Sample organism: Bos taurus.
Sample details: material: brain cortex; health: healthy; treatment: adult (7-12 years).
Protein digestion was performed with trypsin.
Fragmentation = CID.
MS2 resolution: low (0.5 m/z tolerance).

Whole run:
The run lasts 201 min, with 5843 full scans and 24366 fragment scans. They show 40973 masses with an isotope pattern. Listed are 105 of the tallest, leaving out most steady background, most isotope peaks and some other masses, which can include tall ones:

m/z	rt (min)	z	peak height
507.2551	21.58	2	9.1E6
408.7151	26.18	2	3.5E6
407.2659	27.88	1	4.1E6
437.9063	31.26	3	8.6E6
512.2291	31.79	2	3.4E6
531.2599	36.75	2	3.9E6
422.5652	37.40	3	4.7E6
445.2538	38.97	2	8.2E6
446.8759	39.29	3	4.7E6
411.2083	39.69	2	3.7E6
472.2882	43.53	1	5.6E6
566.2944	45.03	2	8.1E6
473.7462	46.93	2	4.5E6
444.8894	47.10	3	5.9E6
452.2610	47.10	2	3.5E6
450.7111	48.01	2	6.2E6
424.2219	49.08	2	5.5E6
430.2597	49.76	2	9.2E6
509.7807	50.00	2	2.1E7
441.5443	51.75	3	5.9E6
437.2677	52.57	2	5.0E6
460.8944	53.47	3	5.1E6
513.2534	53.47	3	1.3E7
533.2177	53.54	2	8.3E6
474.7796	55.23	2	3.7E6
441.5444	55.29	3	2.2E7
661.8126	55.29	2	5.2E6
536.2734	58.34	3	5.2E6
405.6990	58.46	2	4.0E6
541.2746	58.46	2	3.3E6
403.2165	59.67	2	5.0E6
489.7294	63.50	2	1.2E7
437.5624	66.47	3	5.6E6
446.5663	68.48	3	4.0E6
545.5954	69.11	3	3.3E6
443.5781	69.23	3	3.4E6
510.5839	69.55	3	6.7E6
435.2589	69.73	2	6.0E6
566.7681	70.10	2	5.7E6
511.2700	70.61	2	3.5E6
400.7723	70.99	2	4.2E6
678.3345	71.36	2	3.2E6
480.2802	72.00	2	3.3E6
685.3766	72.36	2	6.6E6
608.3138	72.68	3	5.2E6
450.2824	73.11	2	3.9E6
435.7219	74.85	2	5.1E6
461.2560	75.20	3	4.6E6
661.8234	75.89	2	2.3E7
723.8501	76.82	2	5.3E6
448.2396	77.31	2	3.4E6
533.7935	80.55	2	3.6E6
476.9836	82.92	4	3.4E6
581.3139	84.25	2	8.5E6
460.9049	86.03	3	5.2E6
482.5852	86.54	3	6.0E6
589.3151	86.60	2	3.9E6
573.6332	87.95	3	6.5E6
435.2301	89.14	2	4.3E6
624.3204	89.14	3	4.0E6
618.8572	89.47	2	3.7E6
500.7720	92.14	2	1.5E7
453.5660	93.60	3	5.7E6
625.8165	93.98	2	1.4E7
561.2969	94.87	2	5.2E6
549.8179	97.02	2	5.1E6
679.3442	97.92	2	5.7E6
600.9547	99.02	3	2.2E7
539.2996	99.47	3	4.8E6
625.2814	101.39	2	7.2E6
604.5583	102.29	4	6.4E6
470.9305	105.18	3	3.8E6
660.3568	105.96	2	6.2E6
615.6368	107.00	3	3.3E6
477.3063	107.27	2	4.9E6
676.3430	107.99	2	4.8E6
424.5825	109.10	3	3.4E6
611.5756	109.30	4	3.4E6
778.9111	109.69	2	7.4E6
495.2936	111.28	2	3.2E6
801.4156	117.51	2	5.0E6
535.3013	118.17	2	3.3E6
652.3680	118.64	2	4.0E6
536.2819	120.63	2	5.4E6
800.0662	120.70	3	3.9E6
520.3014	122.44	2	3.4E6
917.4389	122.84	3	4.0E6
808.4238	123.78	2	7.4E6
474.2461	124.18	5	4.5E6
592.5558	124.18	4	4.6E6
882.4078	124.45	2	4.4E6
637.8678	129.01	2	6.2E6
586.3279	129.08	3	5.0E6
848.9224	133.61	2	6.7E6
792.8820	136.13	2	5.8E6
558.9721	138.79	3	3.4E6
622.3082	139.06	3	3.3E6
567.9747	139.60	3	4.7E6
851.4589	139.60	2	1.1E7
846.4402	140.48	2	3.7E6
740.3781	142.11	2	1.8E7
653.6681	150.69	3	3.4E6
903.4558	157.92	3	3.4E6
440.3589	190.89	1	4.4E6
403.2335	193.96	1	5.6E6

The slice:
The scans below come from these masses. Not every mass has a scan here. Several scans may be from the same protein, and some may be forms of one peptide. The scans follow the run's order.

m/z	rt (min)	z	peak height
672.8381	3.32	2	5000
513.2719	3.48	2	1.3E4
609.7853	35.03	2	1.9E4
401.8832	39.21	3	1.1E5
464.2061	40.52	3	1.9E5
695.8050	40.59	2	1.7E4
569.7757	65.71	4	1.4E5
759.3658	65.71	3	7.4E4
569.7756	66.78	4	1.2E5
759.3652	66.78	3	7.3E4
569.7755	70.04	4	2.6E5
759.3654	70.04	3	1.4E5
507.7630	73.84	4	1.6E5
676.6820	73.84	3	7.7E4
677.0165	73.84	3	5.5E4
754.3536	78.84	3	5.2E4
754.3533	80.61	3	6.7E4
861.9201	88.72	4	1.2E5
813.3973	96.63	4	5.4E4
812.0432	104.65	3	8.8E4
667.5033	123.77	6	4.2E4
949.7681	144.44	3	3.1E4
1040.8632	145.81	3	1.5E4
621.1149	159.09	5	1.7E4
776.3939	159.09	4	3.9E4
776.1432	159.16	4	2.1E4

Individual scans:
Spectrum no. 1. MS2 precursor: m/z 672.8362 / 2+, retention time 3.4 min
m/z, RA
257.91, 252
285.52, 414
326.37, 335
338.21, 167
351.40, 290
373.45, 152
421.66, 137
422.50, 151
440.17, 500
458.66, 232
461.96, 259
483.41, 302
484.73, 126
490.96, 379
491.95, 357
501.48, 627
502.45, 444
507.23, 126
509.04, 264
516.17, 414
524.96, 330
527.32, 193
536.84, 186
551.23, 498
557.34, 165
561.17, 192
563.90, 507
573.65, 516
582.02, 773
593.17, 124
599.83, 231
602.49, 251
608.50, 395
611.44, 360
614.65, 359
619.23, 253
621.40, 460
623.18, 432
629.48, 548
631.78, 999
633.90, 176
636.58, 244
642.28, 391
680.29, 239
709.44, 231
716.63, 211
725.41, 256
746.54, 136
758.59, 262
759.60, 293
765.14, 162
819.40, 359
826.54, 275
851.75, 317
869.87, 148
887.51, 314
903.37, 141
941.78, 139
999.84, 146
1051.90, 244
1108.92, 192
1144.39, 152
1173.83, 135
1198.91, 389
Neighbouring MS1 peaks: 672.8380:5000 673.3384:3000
Proposed peptide: EAKEEEKPQEK (confidence 0.99)
Protein: Neurofilament medium polypeptide (NEFM, O77788)
Peaks accounted for: 501.48: y4 | 509.04: y8(2+) | 608.50: y10(2+) | 629.48: y5 | 716.63: b6 | 758.59: y6 | 826.54: b7-H2O | 887.51: y7 | 941.78: b8

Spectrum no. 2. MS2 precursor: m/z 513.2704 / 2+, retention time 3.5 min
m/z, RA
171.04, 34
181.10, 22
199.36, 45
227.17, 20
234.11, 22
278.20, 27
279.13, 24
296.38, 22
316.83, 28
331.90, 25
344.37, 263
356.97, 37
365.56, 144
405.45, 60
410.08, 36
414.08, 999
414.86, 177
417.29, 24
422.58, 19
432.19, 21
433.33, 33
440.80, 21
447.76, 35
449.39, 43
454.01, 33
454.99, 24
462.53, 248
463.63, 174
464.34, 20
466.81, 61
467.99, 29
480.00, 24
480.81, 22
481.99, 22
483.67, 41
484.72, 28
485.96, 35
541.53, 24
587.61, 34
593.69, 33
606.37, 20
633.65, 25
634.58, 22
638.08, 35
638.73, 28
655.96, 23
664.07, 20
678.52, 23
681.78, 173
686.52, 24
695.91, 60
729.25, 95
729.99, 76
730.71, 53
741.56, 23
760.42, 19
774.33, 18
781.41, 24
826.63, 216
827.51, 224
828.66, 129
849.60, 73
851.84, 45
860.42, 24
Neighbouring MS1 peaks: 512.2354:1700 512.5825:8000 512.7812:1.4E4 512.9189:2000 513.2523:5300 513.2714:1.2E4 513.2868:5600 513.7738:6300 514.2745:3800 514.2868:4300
Proposed peptide: not identified

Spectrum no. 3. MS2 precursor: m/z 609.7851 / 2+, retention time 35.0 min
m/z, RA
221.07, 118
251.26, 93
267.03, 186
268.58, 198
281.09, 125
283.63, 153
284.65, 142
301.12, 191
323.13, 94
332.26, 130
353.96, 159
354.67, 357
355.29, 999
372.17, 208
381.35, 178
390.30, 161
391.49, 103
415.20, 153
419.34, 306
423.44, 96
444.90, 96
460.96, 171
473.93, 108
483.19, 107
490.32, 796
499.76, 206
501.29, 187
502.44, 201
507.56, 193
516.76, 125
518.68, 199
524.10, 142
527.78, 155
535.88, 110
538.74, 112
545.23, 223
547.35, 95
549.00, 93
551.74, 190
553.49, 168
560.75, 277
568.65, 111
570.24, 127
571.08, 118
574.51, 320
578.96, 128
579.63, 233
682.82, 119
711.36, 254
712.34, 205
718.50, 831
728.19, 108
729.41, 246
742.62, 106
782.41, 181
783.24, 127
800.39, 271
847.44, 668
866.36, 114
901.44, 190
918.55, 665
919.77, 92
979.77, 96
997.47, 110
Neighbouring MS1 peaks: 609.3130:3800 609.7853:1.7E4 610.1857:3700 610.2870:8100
Proposed peptide: DGQAEEVATNGK (confidence 0.99)
Protein: Protein-arginine deiminase (PADI2, A0ABI0NS39)
Peaks accounted for: 301.12: b3 | 372.17: b4 | 419.34: y4 | 483.19: b5-H2O | 490.32: y5 | 501.29: b5 | 711.36: b7-H2O | 718.50: y7 | 729.41: b7 | 782.41: b8-H2O | 800.39: b8 | 847.44: y8 | 901.44: b9 | 918.55: y9 | 997.47: b10-H2O

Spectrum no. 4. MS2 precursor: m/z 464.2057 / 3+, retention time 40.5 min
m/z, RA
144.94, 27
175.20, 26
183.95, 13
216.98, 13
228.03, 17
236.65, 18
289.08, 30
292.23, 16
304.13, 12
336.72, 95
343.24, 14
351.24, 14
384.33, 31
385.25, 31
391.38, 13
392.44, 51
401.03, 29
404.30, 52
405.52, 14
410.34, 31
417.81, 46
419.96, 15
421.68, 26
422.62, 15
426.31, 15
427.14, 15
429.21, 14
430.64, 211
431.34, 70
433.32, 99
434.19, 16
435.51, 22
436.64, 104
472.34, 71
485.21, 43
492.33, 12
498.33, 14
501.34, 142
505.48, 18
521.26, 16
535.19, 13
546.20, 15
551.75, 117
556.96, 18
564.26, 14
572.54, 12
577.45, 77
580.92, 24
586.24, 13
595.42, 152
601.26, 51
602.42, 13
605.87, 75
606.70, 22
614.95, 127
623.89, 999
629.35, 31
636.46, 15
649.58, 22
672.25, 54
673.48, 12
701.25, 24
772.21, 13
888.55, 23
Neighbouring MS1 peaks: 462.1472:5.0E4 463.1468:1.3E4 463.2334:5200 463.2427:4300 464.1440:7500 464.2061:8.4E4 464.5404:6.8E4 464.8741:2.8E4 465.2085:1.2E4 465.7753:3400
Proposed peptide: GSGSTISEAEC[Carbamidomethyl]HR (confidence 0.99)
Protein: PHD finger protein 24 (PHF24, E1BJ48)
Peaks accounted for: 144.94: b2 | 175.20: y1 | 289.08: b4 | 336.72: y5(2+) | 472.34: y3 | 485.21: b6-H2O | 501.34: y8(2+) | 551.75: y9(2+) | 595.42: y10(2+) | 601.26: y4 | 602.42: y4 iso1 | 614.95: y11-H2O(2+) | 623.89: y11(2+) | 672.25: y5 | 701.25: b8-H2O | 888.55: y7

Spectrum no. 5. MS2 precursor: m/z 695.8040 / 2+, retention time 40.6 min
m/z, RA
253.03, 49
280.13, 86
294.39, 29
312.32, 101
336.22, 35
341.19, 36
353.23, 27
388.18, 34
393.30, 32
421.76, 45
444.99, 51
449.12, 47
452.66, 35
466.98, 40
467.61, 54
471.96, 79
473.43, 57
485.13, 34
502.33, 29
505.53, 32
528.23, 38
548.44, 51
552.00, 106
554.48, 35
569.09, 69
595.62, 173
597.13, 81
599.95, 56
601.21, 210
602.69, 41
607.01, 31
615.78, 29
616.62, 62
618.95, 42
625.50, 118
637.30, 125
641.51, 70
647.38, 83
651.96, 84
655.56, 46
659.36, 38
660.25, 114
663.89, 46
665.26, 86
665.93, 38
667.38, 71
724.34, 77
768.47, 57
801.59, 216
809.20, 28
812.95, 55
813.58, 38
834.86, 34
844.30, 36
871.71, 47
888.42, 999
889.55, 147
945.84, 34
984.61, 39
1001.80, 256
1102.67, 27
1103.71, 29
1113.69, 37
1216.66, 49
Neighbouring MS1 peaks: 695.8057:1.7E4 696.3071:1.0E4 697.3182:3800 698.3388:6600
Same neutral mass as scan 4, at another charge and at about the same time. Recurring here: scan 4's y4, y7, y9(2+) and y10(2+).
Proposed peptide: GSGSTISEAEC[Carbamidomethyl]HR (confidence 0.99)
Protein: PHD finger protein 24 (PHF24, E1BJ48)
Peaks accounted for: 312.32: y2 | 552.00: y9(2+) | 595.62: y10(2+) | 601.21: y4 | 667.38: y12(2+) | 801.59: y6 | 888.42: y7 | 889.55: y7 iso1 | 1001.80: y8 | 1102.67: y9 | 1216.66: b12

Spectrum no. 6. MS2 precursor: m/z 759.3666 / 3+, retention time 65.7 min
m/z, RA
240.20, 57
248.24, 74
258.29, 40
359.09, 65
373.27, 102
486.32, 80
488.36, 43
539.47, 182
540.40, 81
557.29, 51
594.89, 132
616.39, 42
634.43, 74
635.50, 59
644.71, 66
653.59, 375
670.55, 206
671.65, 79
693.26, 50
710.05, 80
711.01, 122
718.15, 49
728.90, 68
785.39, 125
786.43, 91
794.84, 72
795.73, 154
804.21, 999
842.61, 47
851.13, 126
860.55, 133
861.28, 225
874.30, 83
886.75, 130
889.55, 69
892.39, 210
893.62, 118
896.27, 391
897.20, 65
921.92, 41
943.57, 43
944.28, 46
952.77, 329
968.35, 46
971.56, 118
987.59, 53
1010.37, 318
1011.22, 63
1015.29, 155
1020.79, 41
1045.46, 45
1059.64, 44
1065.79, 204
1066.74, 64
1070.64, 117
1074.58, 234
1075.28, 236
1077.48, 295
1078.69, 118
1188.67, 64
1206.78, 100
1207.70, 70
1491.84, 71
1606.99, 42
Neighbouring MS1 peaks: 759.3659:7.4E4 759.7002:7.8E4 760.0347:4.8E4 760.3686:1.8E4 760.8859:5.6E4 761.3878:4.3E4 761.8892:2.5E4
Proposed peptide: KEDIAIN[Deamidated]GEVEGKEEEQETK (confidence 0.98)
Protein: Neurofilament medium polypeptide (NEFM, O77788)
Peaks accounted for: 240.20: b2-H2O | 248.24: y2 | 258.29: b2 | 359.09: y3-H2O | 373.27: b3 | 486.32: b4 | 488.36: y4-NH3 | 539.47: y9(2+) or b5-H2O | 557.29: b5 | 594.89: y10-H2O(2+) | 616.39: y5-H2O | 634.43: y5 | 653.59: y11(2+) | 670.55: b6 | 671.65: b6 iso1 | 711.01: b19(3+) or y19-H2O(3+) | 718.15: y12(2+) | 785.39: b7 | 794.84: y14-H2O(2+) | 804.21: y14(2+) | 842.61: b8 | 860.55: y15(2+) | 874.30: y7-H2O | 886.75: b16(2+) | 892.39: y7 | 896.27: y16(2+) | 952.77: y17(2+) | 971.56: b9 | 1010.37: y18(2+) | 1015.29: b18(2+) | 1059.64: y9-H2O | 1065.79: b19(2+) or y19-H2O(2+) | 1070.64: b10 | 1074.58: y19(2+) | 1077.48: y9 | 1188.67: y10-H2O | 1206.78: y10 | 1207.70: y10 iso1 | 1491.84: y13 | 1606.99: y14

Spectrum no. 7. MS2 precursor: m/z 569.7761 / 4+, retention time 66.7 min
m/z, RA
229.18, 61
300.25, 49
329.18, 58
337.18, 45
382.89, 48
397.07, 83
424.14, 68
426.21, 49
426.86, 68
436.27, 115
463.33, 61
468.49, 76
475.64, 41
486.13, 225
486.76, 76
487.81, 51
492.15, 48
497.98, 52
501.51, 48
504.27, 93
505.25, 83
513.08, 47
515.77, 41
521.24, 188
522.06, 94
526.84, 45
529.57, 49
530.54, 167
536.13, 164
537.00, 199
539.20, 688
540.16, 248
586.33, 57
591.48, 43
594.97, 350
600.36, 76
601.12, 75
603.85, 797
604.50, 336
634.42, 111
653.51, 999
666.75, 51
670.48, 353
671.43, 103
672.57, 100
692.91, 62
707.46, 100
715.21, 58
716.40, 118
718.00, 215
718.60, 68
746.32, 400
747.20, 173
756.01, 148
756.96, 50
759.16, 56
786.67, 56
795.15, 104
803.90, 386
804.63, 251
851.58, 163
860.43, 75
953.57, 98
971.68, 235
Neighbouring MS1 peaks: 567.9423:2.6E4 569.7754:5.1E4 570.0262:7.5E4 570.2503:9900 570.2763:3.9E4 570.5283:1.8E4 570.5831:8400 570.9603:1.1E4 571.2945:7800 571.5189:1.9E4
Same neutral mass as scan 6, in a different charge state. Shared peaks include scan 6's b6, b9, y5, y11(2+), y12(2+), y14(2+) and y15(2+).
Proposed peptide: KEDIAIN[Deamidated]GEVEGKEEEQETK (confidence 0.98)
Protein: Neurofilament medium polypeptide (NEFM, O77788)
Peaks accounted for: 436.27: y11(3+) | 486.13: b4 or b9(2+) | 536.13: b10(2+) | 539.20: y9(2+) or b5-H2O | 594.97: y10-H2O(2+) | 600.36: b11(2+) | 603.85: y10(2+) | 634.42: y5 | 653.51: y11(2+) | 670.48: b6 | 671.43: b6 iso1 | 692.91: b13(2+) | 718.00: y12(2+) | 746.32: y13(2+) | 795.15: y14-H2O(2+) | 803.90: y14(2+) | 851.58: y15-H2O(2+) | 860.43: y15(2+) | 953.57: b9-H2O | 971.68: b9

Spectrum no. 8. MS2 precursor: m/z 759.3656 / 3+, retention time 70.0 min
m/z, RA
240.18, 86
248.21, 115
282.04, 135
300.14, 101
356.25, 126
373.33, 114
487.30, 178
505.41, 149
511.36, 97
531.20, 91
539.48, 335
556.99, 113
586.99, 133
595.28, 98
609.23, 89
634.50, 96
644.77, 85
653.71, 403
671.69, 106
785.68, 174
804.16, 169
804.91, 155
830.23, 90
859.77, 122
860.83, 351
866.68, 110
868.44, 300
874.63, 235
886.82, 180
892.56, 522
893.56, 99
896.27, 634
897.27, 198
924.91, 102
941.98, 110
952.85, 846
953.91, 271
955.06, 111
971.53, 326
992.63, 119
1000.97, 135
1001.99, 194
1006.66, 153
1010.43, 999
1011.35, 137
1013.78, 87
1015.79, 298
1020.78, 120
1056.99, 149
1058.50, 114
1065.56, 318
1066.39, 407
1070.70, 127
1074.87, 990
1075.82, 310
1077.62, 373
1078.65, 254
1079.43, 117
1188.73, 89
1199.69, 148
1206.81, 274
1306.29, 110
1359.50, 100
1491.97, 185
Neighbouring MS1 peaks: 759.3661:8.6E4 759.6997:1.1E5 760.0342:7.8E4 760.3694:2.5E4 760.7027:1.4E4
Same neutral mass as scan 7, at another charge, but 3 min later. Shared peaks include scan 7's b9, y5, y11(2+), y14(2+) and y15(2+).
Proposed peptide: KEDIAIN[Deamidated]GEVEGKEEEQETK (confidence 0.95)
Protein: Neurofilament medium polypeptide (NEFM, O77788)
Peaks accounted for: 248.21: y2 | 356.25: b3-NH3 | 373.33: b3 | 505.41: y4 | 539.48: b5-H2O or y9(2+) | 634.50: y5 | 653.71: y11(2+) | 785.68: b7 | 804.16: y14(2+) | 860.83: y15(2+) | 874.63: y7-H2O | 886.82: b16(2+) | 892.56: y7 | 893.56: y7 iso1 | 896.27: y16(2+) | 952.85: y17(2+) | 971.53: b9 | 1010.43: y18(2+) | 1020.78: y8 | 1065.56: b19(2+) | 1070.70: b10 | 1074.87: y19(2+) | 1077.62: y9 | 1078.65: y9 iso1 | 1199.69: b11 | 1206.81: y10 | 1491.97: y13

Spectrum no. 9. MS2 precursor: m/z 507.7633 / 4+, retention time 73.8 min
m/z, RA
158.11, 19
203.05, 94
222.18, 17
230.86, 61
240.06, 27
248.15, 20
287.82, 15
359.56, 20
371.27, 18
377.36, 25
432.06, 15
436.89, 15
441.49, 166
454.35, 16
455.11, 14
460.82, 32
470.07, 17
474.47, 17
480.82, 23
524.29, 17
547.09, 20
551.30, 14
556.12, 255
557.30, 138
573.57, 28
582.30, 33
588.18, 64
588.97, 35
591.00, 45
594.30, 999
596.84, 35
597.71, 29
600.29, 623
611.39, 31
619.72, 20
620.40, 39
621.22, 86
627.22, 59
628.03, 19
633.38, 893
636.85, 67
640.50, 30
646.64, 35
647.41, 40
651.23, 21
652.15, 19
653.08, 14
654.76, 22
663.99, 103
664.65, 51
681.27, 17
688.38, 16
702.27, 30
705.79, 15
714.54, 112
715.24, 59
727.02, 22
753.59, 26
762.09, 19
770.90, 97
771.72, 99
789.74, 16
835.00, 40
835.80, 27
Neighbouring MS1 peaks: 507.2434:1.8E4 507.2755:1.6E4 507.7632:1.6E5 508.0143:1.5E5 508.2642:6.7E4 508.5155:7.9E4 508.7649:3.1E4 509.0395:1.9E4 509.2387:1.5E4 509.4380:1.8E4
Proposed peptide: MVEKITSEGGDGATKYITK (confidence 0.99)
Protein: Neurofilament medium polypeptide (NEFM, O77788)
Peaks accounted for: 203.05: a2 | 441.49: y8(2+) | 556.12: y11(2+) | 600.29: y17(3+) | 620.40: y12(2+) | 633.38: y18(3+) | 663.99: y13(2+) | 702.27: b6 | 714.54: y14(2+) | 753.59: y6 | 770.90: y15(2+)

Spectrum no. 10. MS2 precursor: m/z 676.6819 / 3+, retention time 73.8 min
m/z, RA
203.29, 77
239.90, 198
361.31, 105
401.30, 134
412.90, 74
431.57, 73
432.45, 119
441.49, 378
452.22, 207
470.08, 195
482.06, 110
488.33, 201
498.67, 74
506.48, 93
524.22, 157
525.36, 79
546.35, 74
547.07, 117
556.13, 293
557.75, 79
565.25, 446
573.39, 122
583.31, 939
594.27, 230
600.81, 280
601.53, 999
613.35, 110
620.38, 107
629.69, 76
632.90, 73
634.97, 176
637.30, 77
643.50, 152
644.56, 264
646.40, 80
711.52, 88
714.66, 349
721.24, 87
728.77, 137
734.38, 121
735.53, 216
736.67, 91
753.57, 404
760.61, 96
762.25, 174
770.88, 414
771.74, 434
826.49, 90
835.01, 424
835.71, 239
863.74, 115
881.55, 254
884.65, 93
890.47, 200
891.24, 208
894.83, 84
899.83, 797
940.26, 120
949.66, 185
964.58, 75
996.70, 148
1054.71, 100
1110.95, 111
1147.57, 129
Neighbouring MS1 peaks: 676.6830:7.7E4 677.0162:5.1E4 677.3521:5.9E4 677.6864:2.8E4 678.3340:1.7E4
Same neutral mass as scan 9, in a different charge state and at about the same time. The peaks in common include that scan's y6, y8(2+), y11(2+), y12(2+), y14(2+) and y15(2+).
Proposed peptide: MVEKITSEGGDGATKYITK (confidence 0.99)
Protein: Neurofilament medium polypeptide (NEFM, O77788)
Peaks accounted for: 203.29: a2 | 361.31: y3 | 412.90: y7(2+) | 441.49: y8(2+) | 488.33: b4 or b9(2+) | 498.67: y9(2+) | 524.22: y4 | 556.13: y11(2+) | 565.25: b11-H2O(2+) | 573.39: a5 | 583.31: b5-H2O | 601.53: b5 | 620.38: y12(2+) | 714.66: y14(2+) | 735.53: y6-H2O | 736.67: y6-H2O iso1 | 753.57: y6 | 770.88: y15(2+) | 881.55: y8 | 891.24: b17(2+) | 899.83: y17(2+) | 996.70: y9 | 1147.57: b11

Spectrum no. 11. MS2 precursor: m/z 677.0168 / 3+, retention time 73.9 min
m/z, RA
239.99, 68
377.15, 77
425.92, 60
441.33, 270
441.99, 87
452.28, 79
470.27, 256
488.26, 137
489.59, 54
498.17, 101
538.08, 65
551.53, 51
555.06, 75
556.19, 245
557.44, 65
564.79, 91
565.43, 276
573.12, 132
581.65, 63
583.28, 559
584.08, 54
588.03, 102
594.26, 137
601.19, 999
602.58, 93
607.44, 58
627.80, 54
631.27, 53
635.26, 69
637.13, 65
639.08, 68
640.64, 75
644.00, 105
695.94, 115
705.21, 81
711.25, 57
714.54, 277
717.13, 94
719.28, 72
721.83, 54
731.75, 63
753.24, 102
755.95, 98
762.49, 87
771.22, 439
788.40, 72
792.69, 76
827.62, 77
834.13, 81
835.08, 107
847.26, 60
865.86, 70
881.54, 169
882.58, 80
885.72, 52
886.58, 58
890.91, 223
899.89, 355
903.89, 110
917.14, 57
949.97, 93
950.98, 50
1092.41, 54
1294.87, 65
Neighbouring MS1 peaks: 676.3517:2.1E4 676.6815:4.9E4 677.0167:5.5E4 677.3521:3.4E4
Proposed peptide: MVEKITSEGGDGATKYITK with an M+1 precursor (confidence 0.99)
Protein: Neurofilament medium polypeptide (NEFM, O77788)
Peaks accounted for: 377.15: y6(2+) | 441.33: y8(2+) | 470.27: b4-H2O | 488.26: b4 or b9(2+) | 556.19: y11(2+) | 565.43: b11-H2O(2+) | 583.28: b5-H2O | 601.19: b5 | 602.58: b12(2+) | 635.26: y5-NH3 | 714.54: y14(2+) | 753.24: y6 or b15(2+) | 771.22: y15(2+) | 835.08: y16(2+) | 881.54: y8 | 882.58: y8 iso1 | 899.89: y17(2+)

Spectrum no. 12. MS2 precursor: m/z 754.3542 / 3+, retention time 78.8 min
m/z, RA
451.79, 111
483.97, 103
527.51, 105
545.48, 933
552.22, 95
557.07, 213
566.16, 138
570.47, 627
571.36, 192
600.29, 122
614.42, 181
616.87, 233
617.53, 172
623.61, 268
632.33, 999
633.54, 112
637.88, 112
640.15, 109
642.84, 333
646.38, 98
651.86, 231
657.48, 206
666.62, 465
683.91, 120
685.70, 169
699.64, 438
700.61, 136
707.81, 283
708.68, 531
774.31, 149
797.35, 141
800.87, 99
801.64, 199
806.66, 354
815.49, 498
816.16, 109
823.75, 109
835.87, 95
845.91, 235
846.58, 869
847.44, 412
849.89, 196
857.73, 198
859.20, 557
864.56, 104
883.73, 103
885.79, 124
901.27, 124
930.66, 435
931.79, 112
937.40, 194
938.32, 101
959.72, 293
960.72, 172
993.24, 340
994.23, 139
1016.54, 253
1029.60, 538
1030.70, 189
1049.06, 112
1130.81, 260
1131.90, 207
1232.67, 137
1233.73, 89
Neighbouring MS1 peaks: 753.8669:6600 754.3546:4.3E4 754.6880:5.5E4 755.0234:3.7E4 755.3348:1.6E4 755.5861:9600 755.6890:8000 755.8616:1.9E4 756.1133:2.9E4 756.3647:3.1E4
Proposed peptide: GSGGEEEKGVVTN[Deamidated]GLDVSPGDEK (confidence 0.95)
Protein: Neurofilament medium polypeptide (NEFM, O77788)
Peaks accounted for: 545.48: y5 | 566.16: b12(2+) | 614.42: y6-H2O or b13-H2O(2+) | 616.87: y12(2+) | 623.61: b13(2+) | 632.33: y6 | 646.38: b7 | 666.62: y13(2+) | 699.64: b15-H2O(2+) | 708.68: b15(2+) | 806.66: b17-H2O(2+) | 815.49: b17(2+) | 846.58: y8 | 847.44: y8 iso1 | 859.20: b18(2+) | 930.66: b10 | 931.79: b10 iso1 | 959.72: y9 | 960.72: y9 iso1 | 1016.54: y10 | 1029.60: b11 | 1130.81: b12 | 1131.90: b12 iso1 | 1232.67: y12 | 1233.73: y12 iso1

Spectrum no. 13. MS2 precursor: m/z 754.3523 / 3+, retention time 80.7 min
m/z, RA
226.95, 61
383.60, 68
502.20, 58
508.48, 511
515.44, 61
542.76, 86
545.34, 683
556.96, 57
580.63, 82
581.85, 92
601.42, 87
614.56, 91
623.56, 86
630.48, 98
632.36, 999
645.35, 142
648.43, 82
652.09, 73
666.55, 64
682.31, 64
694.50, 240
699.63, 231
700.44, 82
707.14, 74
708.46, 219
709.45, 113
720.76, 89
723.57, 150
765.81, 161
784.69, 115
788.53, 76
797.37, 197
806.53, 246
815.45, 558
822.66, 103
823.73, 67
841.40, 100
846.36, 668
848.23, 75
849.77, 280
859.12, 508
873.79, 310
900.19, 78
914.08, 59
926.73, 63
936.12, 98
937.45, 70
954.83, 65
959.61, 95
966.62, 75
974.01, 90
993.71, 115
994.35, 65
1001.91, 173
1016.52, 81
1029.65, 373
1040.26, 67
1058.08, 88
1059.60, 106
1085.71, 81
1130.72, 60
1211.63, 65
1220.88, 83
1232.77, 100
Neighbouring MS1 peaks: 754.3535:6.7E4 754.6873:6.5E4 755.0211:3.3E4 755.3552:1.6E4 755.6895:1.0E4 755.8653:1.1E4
Same precursor as scan 12, but 2 min later. Recurring here: scan 12's b18(2+), y5, y6, y8, y9, y10, y12 and y13(2+).
Proposed peptide: GSGGEEEKGVVTN[Deamidated]GLDVSPGDEK (confidence 0.95)
Protein: Neurofilament medium polypeptide (NEFM, O77788)
Peaks accounted for: 515.44: b11(2+) | 545.34: y5 | 556.96: b12-H2O(2+) | 623.56: b13(2+) | 632.36: y6 | 652.09: b14(2+) | 666.55: y13(2+) | 699.63: b15-H2O(2+) | 708.46: b15(2+) | 765.81: b16(2+) | 806.53: b17-H2O(2+) | 815.45: b17(2+) | 846.36: y8 | 859.12: b18(2+) | 936.12: b20(2+) | 937.45: y18(2+) | 959.61: y9 | 993.71: b21(2+) | 1001.91: y19(2+) | 1016.52: y10 | 1029.65: b11 | 1058.08: b22(2+) | 1130.72: b12 | 1232.77: y12

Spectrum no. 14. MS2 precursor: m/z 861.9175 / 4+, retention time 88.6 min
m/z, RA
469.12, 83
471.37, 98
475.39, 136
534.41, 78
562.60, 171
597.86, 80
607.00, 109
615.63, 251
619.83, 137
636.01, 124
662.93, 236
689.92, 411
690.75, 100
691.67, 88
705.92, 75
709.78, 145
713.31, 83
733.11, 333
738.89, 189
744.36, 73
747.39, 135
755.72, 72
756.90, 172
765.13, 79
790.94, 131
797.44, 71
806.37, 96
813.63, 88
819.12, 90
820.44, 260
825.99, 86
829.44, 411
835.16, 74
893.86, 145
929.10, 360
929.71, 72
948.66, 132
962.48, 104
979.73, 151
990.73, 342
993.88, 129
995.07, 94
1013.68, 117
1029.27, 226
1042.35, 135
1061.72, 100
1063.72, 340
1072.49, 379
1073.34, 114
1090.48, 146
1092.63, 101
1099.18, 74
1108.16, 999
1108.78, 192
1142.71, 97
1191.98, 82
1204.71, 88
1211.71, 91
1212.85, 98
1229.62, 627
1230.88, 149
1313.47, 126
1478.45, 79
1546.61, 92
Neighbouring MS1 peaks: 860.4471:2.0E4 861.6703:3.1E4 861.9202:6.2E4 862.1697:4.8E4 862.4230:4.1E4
Proposed peptide: RGTVEGSVQEVQEEKEAEASAPALQEESSVNR with an M+1 precursor (confidence 0.80); RGTVEGSVQEVQ[Deamidated]EEKEAEASAPALQEESSVNR (confidence 0.05)
Protein: PHD finger protein 24 (PHF24, E1BJ48)
Peaks accounted for (best match): 475.39: y4 | 562.60: y5 | 615.63: y11(2+) | 619.83: b17(3+) | 636.01: b12(2+) | 662.93: b18(3+) | 765.13: b14(2+) | 820.44: y7 | 893.86: b16(2+) | 929.10: b17(2+) | 948.66: y8 | 990.73: b28(3+) | 993.88: b18(2+) | 1029.27: b19(2+) | 1061.72: y9 | 1063.72: b20-H2O(2+) | 1072.49: b20(2+) | 1099.18: b21-H2O(2+) | 1108.16: b21(2+) | 1142.71: b11 | 1211.71: y11-H2O | 1229.62: y11

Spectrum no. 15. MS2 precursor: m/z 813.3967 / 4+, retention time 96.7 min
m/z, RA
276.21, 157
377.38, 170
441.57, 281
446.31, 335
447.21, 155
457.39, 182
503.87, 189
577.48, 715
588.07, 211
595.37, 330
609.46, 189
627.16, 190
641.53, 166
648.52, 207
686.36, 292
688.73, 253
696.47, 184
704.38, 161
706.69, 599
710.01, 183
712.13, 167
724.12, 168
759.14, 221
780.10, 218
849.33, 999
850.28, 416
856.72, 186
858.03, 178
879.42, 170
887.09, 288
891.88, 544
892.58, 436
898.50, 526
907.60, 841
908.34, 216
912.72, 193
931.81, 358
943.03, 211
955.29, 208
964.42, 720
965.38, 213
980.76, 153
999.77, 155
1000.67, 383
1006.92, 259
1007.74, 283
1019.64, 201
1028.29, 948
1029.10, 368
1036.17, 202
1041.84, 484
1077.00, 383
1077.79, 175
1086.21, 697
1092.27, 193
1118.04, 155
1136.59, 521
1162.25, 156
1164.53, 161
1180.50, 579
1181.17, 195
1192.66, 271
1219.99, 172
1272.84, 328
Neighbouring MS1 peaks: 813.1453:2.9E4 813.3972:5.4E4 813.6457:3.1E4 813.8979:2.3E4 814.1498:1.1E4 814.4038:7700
Proposed peptide: KTQTVC[Carbamidomethyl]NFTDGALVQ[Deamidated]HQEWDGKESTITR (confidence 0.40); KTQTVC[Carbamidomethyl]NFTDGALVQHQ[Deamidated]EWDGKESTITR (confidence 0.25); KTQTVC[Carbamidomethyl]NFTDGALVQHQEWDGKESTITR with an M+1 precursor (confidence 0.10); KTQTVC[Carbamidomethyl]N[Deamidated]FTDGALVQHQEWDGKESTITR (confidence 0.05)
Protein: Fatty acid-binding protein 5 (FABP5, P55052)
Peaks accounted for (best match): 276.21: y2 | 441.57: b4-H2O | 577.48: y5 | 627.16: b11(2+) | 686.36: y18(3+) | 706.69: y6 | 849.33: b22(3+) | 891.88: y8 | 908.34: y15(2+) | 931.81: y24(3+) | 1006.92: y9 | 1041.84: y27(3+) | 1086.21: y19(2+) | 1136.59: y20(2+) | 1192.66: y10

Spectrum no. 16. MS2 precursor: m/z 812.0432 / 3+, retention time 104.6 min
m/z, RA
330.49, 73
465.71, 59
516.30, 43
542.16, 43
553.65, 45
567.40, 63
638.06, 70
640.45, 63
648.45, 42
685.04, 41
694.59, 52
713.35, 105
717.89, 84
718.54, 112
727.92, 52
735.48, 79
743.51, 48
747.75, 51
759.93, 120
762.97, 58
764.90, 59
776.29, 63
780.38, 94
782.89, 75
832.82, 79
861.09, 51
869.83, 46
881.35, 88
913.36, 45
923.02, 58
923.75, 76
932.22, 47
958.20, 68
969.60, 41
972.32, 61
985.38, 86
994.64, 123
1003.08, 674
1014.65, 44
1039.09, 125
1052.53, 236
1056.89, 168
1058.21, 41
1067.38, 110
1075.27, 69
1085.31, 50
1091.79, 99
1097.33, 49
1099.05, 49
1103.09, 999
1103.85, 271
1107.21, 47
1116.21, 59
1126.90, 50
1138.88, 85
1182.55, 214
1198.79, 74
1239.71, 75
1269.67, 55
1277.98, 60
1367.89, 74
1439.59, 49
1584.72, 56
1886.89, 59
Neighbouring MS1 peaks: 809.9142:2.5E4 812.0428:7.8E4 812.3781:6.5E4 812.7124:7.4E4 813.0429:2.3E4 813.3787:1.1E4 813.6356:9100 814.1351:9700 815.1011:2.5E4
Proposed peptide: TQTVC[Carbamidomethyl]NFTDGALVQHQEWDGK (confidence 0.90)
Protein: Fatty acid-binding protein 5 (FABP5, P55052)
Peaks accounted for: 881.35: y7-H2O | 923.02: y16(2+) | 1003.08: y17(2+) | 1052.53: y18(2+) | 1067.38: b9 | 1103.09: y19(2+) | 1107.21: b19-H2O(2+) | 1116.21: b19(2+) | 1239.71: y10 | 1367.89: y12

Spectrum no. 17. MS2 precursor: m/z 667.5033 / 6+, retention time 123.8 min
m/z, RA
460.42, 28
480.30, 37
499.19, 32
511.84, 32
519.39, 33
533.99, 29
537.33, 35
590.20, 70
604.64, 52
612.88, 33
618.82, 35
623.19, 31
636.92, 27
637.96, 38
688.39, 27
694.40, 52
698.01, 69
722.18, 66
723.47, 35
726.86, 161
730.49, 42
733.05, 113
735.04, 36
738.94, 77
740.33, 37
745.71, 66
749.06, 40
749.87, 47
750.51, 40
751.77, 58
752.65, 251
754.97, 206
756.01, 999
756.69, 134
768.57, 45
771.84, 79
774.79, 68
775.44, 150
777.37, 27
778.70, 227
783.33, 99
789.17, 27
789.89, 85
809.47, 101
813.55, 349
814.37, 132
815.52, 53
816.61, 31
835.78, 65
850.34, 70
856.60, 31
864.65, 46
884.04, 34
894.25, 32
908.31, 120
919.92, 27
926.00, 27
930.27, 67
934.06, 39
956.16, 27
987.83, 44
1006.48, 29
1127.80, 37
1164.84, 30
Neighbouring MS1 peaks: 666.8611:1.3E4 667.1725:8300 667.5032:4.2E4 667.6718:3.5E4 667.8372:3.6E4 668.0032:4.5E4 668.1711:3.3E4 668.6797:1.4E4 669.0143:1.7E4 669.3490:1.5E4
Proposed peptide: no confident match

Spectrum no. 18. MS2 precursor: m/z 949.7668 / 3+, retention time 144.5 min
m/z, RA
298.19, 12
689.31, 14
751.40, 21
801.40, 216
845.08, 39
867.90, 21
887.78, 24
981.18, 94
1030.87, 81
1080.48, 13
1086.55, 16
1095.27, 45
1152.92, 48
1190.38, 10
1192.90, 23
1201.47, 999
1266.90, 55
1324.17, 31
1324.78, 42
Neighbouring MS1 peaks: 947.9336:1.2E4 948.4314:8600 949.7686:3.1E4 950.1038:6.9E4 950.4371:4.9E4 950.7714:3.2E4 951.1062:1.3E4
Proposed peptide: EADMPDEVNIDELLELESEEERSR (confidence 0.90)
Protein: Protein phosphatase 1 regulatory subunit 14 (PPP1R14A, E1BE60)
Peaks accounted for: 845.08: y21(3+) | 867.90: y14(2+) | 981.18: y16(2+) | 1030.87: y17(2+) | 1095.27: y18(2+) | 1152.92: y19(2+) | 1201.47: y20(2+) | 1266.90: y21(2+) | 1324.17: y22(2+)

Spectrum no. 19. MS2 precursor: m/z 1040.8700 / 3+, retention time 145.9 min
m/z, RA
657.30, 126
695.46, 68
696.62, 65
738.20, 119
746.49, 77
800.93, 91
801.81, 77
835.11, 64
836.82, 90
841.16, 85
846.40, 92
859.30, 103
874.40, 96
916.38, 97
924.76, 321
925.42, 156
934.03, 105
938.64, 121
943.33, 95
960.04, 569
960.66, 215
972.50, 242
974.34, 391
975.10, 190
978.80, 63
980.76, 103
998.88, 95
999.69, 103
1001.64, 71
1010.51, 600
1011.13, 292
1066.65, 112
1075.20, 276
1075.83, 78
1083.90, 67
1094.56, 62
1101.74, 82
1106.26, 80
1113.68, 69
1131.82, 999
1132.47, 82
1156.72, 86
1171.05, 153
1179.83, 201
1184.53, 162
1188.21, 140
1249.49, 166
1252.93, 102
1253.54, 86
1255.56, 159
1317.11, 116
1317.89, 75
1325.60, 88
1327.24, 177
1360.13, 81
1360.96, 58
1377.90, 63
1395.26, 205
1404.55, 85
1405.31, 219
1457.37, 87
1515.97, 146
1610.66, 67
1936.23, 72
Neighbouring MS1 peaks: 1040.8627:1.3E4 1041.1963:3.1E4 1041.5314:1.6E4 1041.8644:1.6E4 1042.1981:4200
Proposed peptide: ALESSEELLETANQTLLATDSKDFPQAAK (confidence 0.90)
Protein: Fibronectin type III and SPRY domain-containing protein 1 (FSD1, Q05B84)
Peaks accounted for: 746.49: b7 | 859.30: b8 | 924.76: y17(2+) | 960.04: y18(2+) | 972.50: b9 | 1001.64: y19-H2O(2+) | 1010.51: y19(2+) | 1075.20: y20(2+) | 1131.82: y21(2+) | 1184.53: b11-H2O | 1188.21: y22(2+) | 1252.93: y23(2+) | 1255.56: b12-H2O | 1317.11: y24(2+) | 1395.26: y26-H2O(2+) | 1404.55: y26(2+)

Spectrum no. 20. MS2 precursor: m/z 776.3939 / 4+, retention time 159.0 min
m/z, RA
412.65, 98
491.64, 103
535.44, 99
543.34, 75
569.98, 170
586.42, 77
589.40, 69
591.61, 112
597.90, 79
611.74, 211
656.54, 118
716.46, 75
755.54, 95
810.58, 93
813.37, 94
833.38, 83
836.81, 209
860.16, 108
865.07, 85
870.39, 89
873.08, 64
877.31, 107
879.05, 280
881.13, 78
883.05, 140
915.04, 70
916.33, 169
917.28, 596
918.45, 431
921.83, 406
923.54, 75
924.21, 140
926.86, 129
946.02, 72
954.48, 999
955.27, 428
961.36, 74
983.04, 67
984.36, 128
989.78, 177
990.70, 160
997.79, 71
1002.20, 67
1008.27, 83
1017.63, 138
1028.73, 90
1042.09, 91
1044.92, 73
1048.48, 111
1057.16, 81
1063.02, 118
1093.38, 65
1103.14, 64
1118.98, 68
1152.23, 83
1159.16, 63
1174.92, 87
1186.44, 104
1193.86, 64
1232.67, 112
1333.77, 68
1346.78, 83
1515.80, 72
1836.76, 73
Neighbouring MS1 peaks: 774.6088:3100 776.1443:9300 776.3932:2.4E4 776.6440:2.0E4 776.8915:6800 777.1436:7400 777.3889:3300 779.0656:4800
Proposed peptide: IKVDEFVTHSLPFDQINEAFDLMHAGK with an M+1 precursor (confidence 0.65); IKVDEFVTHSLPFDQIN[Deamidated]EAFDLMHAGK (confidence 0.10); IKVDEFVTHSLPFDQ[Deamidated]INEAFDLMHAGK (confidence 0.05)
Protein: Alcohol dehydrogenase class-3 (ADH5, Q3ZC42)
Peaks accounted for (best match): 535.44: b9(2+) | 543.34: y5 | 656.54: y6 | 879.05: b15(2+) | 883.05: y23(3+) | 917.28: y16(2+) | 926.86: b16-H2O(2+) | 954.48: y25(3+) | 989.78: y9 | 1008.27: y18-H2O(2+) | 1057.16: b18(2+) | 1232.67: y11

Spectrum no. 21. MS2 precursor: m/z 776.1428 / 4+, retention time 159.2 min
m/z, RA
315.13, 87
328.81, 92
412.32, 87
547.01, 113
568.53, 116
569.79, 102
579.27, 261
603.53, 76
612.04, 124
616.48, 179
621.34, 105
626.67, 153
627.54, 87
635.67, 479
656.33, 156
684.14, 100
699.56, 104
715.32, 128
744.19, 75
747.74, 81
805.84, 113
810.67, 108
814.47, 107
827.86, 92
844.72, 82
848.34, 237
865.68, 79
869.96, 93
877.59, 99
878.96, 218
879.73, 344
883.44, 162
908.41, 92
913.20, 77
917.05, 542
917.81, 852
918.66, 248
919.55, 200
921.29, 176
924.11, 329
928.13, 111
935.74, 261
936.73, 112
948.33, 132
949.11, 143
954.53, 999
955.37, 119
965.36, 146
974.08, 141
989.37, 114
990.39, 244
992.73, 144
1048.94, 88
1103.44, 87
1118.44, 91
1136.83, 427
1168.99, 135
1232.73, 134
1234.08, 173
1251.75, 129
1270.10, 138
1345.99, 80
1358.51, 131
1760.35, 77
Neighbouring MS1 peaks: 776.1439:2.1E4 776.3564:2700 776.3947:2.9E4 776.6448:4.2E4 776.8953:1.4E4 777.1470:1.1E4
Proposed peptide: IKVDEFVTHSLPFDQINEAFDLMHAGK (confidence 0.99)
Protein: Alcohol dehydrogenase class-3 (ADH5, Q3ZC42)
Peaks accounted for: 328.81: y6(2+) | 412.32: y4 | 568.53: b5-NH3 | 579.27: b10(2+) | 612.04: y16(3+) | 635.67: b11(2+) | 684.14: b12(2+) | 878.96: b15(2+) | 917.05: y16(2+) | 935.74: b16(2+) | 954.53: y25(3+) | 992.73: b17(2+) | 1118.44: y10 | 1232.73: y11 | 1251.75: b11-H2O

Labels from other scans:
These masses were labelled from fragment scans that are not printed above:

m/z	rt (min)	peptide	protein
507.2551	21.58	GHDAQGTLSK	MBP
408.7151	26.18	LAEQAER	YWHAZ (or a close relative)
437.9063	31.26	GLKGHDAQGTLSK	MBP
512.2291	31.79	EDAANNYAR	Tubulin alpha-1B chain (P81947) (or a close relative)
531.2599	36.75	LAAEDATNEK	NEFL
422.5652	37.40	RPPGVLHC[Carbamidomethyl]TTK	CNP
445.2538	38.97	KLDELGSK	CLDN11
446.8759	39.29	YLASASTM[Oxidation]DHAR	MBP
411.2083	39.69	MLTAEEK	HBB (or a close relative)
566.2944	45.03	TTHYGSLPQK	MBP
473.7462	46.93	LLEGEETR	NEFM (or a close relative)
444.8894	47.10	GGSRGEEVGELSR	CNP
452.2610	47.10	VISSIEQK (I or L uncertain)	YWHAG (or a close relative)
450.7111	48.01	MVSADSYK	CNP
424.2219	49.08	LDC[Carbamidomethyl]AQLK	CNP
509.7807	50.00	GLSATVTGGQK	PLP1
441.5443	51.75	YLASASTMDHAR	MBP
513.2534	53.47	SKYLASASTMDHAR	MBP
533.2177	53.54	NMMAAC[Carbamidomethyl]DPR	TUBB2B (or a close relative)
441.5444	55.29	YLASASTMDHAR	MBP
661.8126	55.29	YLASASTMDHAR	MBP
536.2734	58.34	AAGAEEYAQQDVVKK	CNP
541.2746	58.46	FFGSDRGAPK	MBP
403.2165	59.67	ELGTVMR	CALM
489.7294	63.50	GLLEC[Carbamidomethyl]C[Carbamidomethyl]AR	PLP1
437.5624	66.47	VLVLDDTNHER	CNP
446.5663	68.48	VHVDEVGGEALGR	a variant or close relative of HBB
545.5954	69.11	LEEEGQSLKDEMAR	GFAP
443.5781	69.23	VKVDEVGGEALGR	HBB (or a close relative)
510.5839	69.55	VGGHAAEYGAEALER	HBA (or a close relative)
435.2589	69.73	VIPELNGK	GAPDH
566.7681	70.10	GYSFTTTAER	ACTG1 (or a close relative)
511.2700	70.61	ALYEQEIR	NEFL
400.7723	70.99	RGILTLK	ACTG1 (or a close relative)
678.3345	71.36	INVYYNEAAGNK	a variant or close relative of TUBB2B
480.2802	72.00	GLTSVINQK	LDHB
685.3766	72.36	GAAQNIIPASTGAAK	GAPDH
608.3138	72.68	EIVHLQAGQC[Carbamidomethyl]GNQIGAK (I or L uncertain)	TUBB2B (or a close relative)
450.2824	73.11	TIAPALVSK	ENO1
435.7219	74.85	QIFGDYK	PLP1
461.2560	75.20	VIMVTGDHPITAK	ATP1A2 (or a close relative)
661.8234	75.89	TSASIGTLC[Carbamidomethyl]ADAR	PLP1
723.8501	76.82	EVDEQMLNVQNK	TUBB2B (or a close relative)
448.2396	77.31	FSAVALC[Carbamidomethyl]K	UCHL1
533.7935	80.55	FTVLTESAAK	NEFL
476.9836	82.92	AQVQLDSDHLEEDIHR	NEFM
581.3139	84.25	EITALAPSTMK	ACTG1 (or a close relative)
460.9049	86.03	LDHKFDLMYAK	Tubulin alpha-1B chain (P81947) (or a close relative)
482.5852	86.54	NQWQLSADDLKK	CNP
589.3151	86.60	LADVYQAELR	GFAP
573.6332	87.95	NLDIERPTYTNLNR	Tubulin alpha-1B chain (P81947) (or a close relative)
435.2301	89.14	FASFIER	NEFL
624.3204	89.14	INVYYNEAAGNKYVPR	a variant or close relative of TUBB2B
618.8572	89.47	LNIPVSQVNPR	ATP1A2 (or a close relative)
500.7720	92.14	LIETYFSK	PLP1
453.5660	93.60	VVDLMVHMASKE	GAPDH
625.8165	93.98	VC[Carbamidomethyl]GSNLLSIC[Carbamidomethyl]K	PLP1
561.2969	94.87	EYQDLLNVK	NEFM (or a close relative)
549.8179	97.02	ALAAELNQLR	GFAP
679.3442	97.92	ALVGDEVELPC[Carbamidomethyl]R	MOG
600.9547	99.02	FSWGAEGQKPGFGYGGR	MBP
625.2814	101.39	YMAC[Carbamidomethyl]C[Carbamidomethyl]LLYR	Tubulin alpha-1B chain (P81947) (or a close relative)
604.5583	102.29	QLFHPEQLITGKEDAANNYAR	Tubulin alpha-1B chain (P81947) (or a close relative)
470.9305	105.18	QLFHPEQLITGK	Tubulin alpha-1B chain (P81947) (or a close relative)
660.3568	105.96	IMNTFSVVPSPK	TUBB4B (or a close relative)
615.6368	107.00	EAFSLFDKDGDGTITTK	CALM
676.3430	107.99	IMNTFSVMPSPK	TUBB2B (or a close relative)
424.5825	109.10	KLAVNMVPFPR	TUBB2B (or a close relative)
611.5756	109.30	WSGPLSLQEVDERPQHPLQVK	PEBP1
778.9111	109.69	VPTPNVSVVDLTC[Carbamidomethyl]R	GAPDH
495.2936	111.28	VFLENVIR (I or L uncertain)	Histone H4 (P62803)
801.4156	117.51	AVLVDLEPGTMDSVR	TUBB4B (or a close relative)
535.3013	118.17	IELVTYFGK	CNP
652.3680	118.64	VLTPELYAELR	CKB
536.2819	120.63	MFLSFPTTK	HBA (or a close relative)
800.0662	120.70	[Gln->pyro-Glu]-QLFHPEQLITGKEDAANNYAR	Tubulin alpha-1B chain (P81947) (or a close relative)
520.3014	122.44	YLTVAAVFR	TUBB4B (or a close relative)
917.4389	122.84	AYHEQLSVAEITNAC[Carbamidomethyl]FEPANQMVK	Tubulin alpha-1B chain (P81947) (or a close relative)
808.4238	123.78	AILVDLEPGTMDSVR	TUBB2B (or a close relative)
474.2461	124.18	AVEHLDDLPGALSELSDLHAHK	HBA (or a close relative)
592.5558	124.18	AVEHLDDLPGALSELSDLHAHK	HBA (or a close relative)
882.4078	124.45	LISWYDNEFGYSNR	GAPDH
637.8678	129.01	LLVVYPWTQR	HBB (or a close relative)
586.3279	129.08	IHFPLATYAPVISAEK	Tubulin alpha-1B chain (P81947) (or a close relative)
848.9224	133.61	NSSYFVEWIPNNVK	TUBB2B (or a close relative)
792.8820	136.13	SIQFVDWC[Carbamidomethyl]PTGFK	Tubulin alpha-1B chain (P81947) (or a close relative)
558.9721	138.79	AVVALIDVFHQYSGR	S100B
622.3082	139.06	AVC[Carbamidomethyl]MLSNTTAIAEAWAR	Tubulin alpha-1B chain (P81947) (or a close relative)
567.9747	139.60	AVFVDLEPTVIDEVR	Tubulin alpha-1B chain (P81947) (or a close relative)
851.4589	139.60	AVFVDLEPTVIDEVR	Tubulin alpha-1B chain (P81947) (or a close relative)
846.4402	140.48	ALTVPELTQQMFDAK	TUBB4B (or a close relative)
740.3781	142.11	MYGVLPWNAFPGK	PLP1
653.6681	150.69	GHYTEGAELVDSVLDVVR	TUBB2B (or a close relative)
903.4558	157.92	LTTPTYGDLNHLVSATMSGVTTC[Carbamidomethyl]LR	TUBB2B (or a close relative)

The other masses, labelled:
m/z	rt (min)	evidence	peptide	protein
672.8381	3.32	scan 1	EAKEEEKPQEK	NEFM
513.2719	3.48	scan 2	not assigned	-
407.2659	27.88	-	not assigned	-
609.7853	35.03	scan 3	DGQAEEVATNGK	PADI2
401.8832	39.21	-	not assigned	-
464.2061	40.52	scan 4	GSGSTISEAEC[Carbamidomethyl]HR	PHF24
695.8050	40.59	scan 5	GSGSTISEAEC[Carbamidomethyl]HR	PHF24
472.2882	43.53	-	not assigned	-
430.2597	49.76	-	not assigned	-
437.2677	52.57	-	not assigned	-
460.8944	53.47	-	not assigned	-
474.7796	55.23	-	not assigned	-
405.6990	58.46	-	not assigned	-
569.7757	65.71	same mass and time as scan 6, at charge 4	KEDIAIN[Deamidated]GEVEGKEEEQETK	NEFM
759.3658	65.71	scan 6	KEDIAIN[Deamidated]GEVEGKEEEQETK	NEFM
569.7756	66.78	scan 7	KEDIAIN[Deamidated]GEVEGKEEEQETK	NEFM
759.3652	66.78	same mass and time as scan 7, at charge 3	KEDIAIN[Deamidated]GEVEGKEEEQETK	NEFM
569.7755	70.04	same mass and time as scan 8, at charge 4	KEDIAIN[Deamidated]GEVEGKEEEQETK	NEFM
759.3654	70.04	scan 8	KEDIAIN[Deamidated]GEVEGKEEEQETK	NEFM
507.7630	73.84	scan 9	MVEKITSEGGDGATKYITK	NEFM
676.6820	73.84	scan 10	MVEKITSEGGDGATKYITK	NEFM
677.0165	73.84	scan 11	MVEKITSEGGDGATKYITK with an M+1 precursor	NEFM
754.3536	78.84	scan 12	GSGGEEEKGVVTN[Deamidated]GLDVSPGDEK	NEFM
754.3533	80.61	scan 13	GSGGEEEKGVVTN[Deamidated]GLDVSPGDEK	NEFM
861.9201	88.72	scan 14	RGTVEGSVQEVQEEKEAEASAPALQEESSVNR with an M+1 precursor (uncertain)	PHF24
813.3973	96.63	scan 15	KTQTVC[Carbamidomethyl]NFTDGALVQ[Deamidated]HQEWDGKESTITR (modification uncertain)	FABP5
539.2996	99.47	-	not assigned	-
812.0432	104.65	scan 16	TQTVC[Carbamidomethyl]NFTDGALVQHQEWDGK	FABP5
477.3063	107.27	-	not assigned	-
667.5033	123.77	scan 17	not assigned	-
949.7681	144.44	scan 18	EADMPDEVNIDELLELESEEERSR	PPP1R14A
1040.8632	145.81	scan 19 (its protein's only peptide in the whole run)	ALESSEELLETANQTLLATDSKDFPQAAK	FSD1 (rests on one peptide)
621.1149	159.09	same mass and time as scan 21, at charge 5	IKVDEFVTHSLPFDQINEAFDLMHAGK	ADH5
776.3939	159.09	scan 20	IKVDEFVTHSLPFDQINEAFDLMHAGK with an M+1 precursor (modification uncertain)	ADH5
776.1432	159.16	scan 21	IKVDEFVTHSLPFDQINEAFDLMHAGK	ADH5
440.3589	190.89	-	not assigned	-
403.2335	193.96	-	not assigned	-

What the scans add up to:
- Scans 1, 6, 7, 8, 9, 10, 11, 12 and 13: 4 peptides of Neurofilament medium polypeptide (NEFM, O77788). These scans cover residues 775-785, 808-827, 830-852 and 867-885 of its 926 residues.
- Scans 4, 5 and 14: 2 peptides of PHD finger protein 24 (PHF24, E1BJ48). These scans cover residues 75-106 and 336-348 of its 430 residues.
- Scans 15 and 16: 2 peptides of Fatty acid-binding protein 5 (FABP5, P55052). These scans cover residues 82-109 of its 135 residues.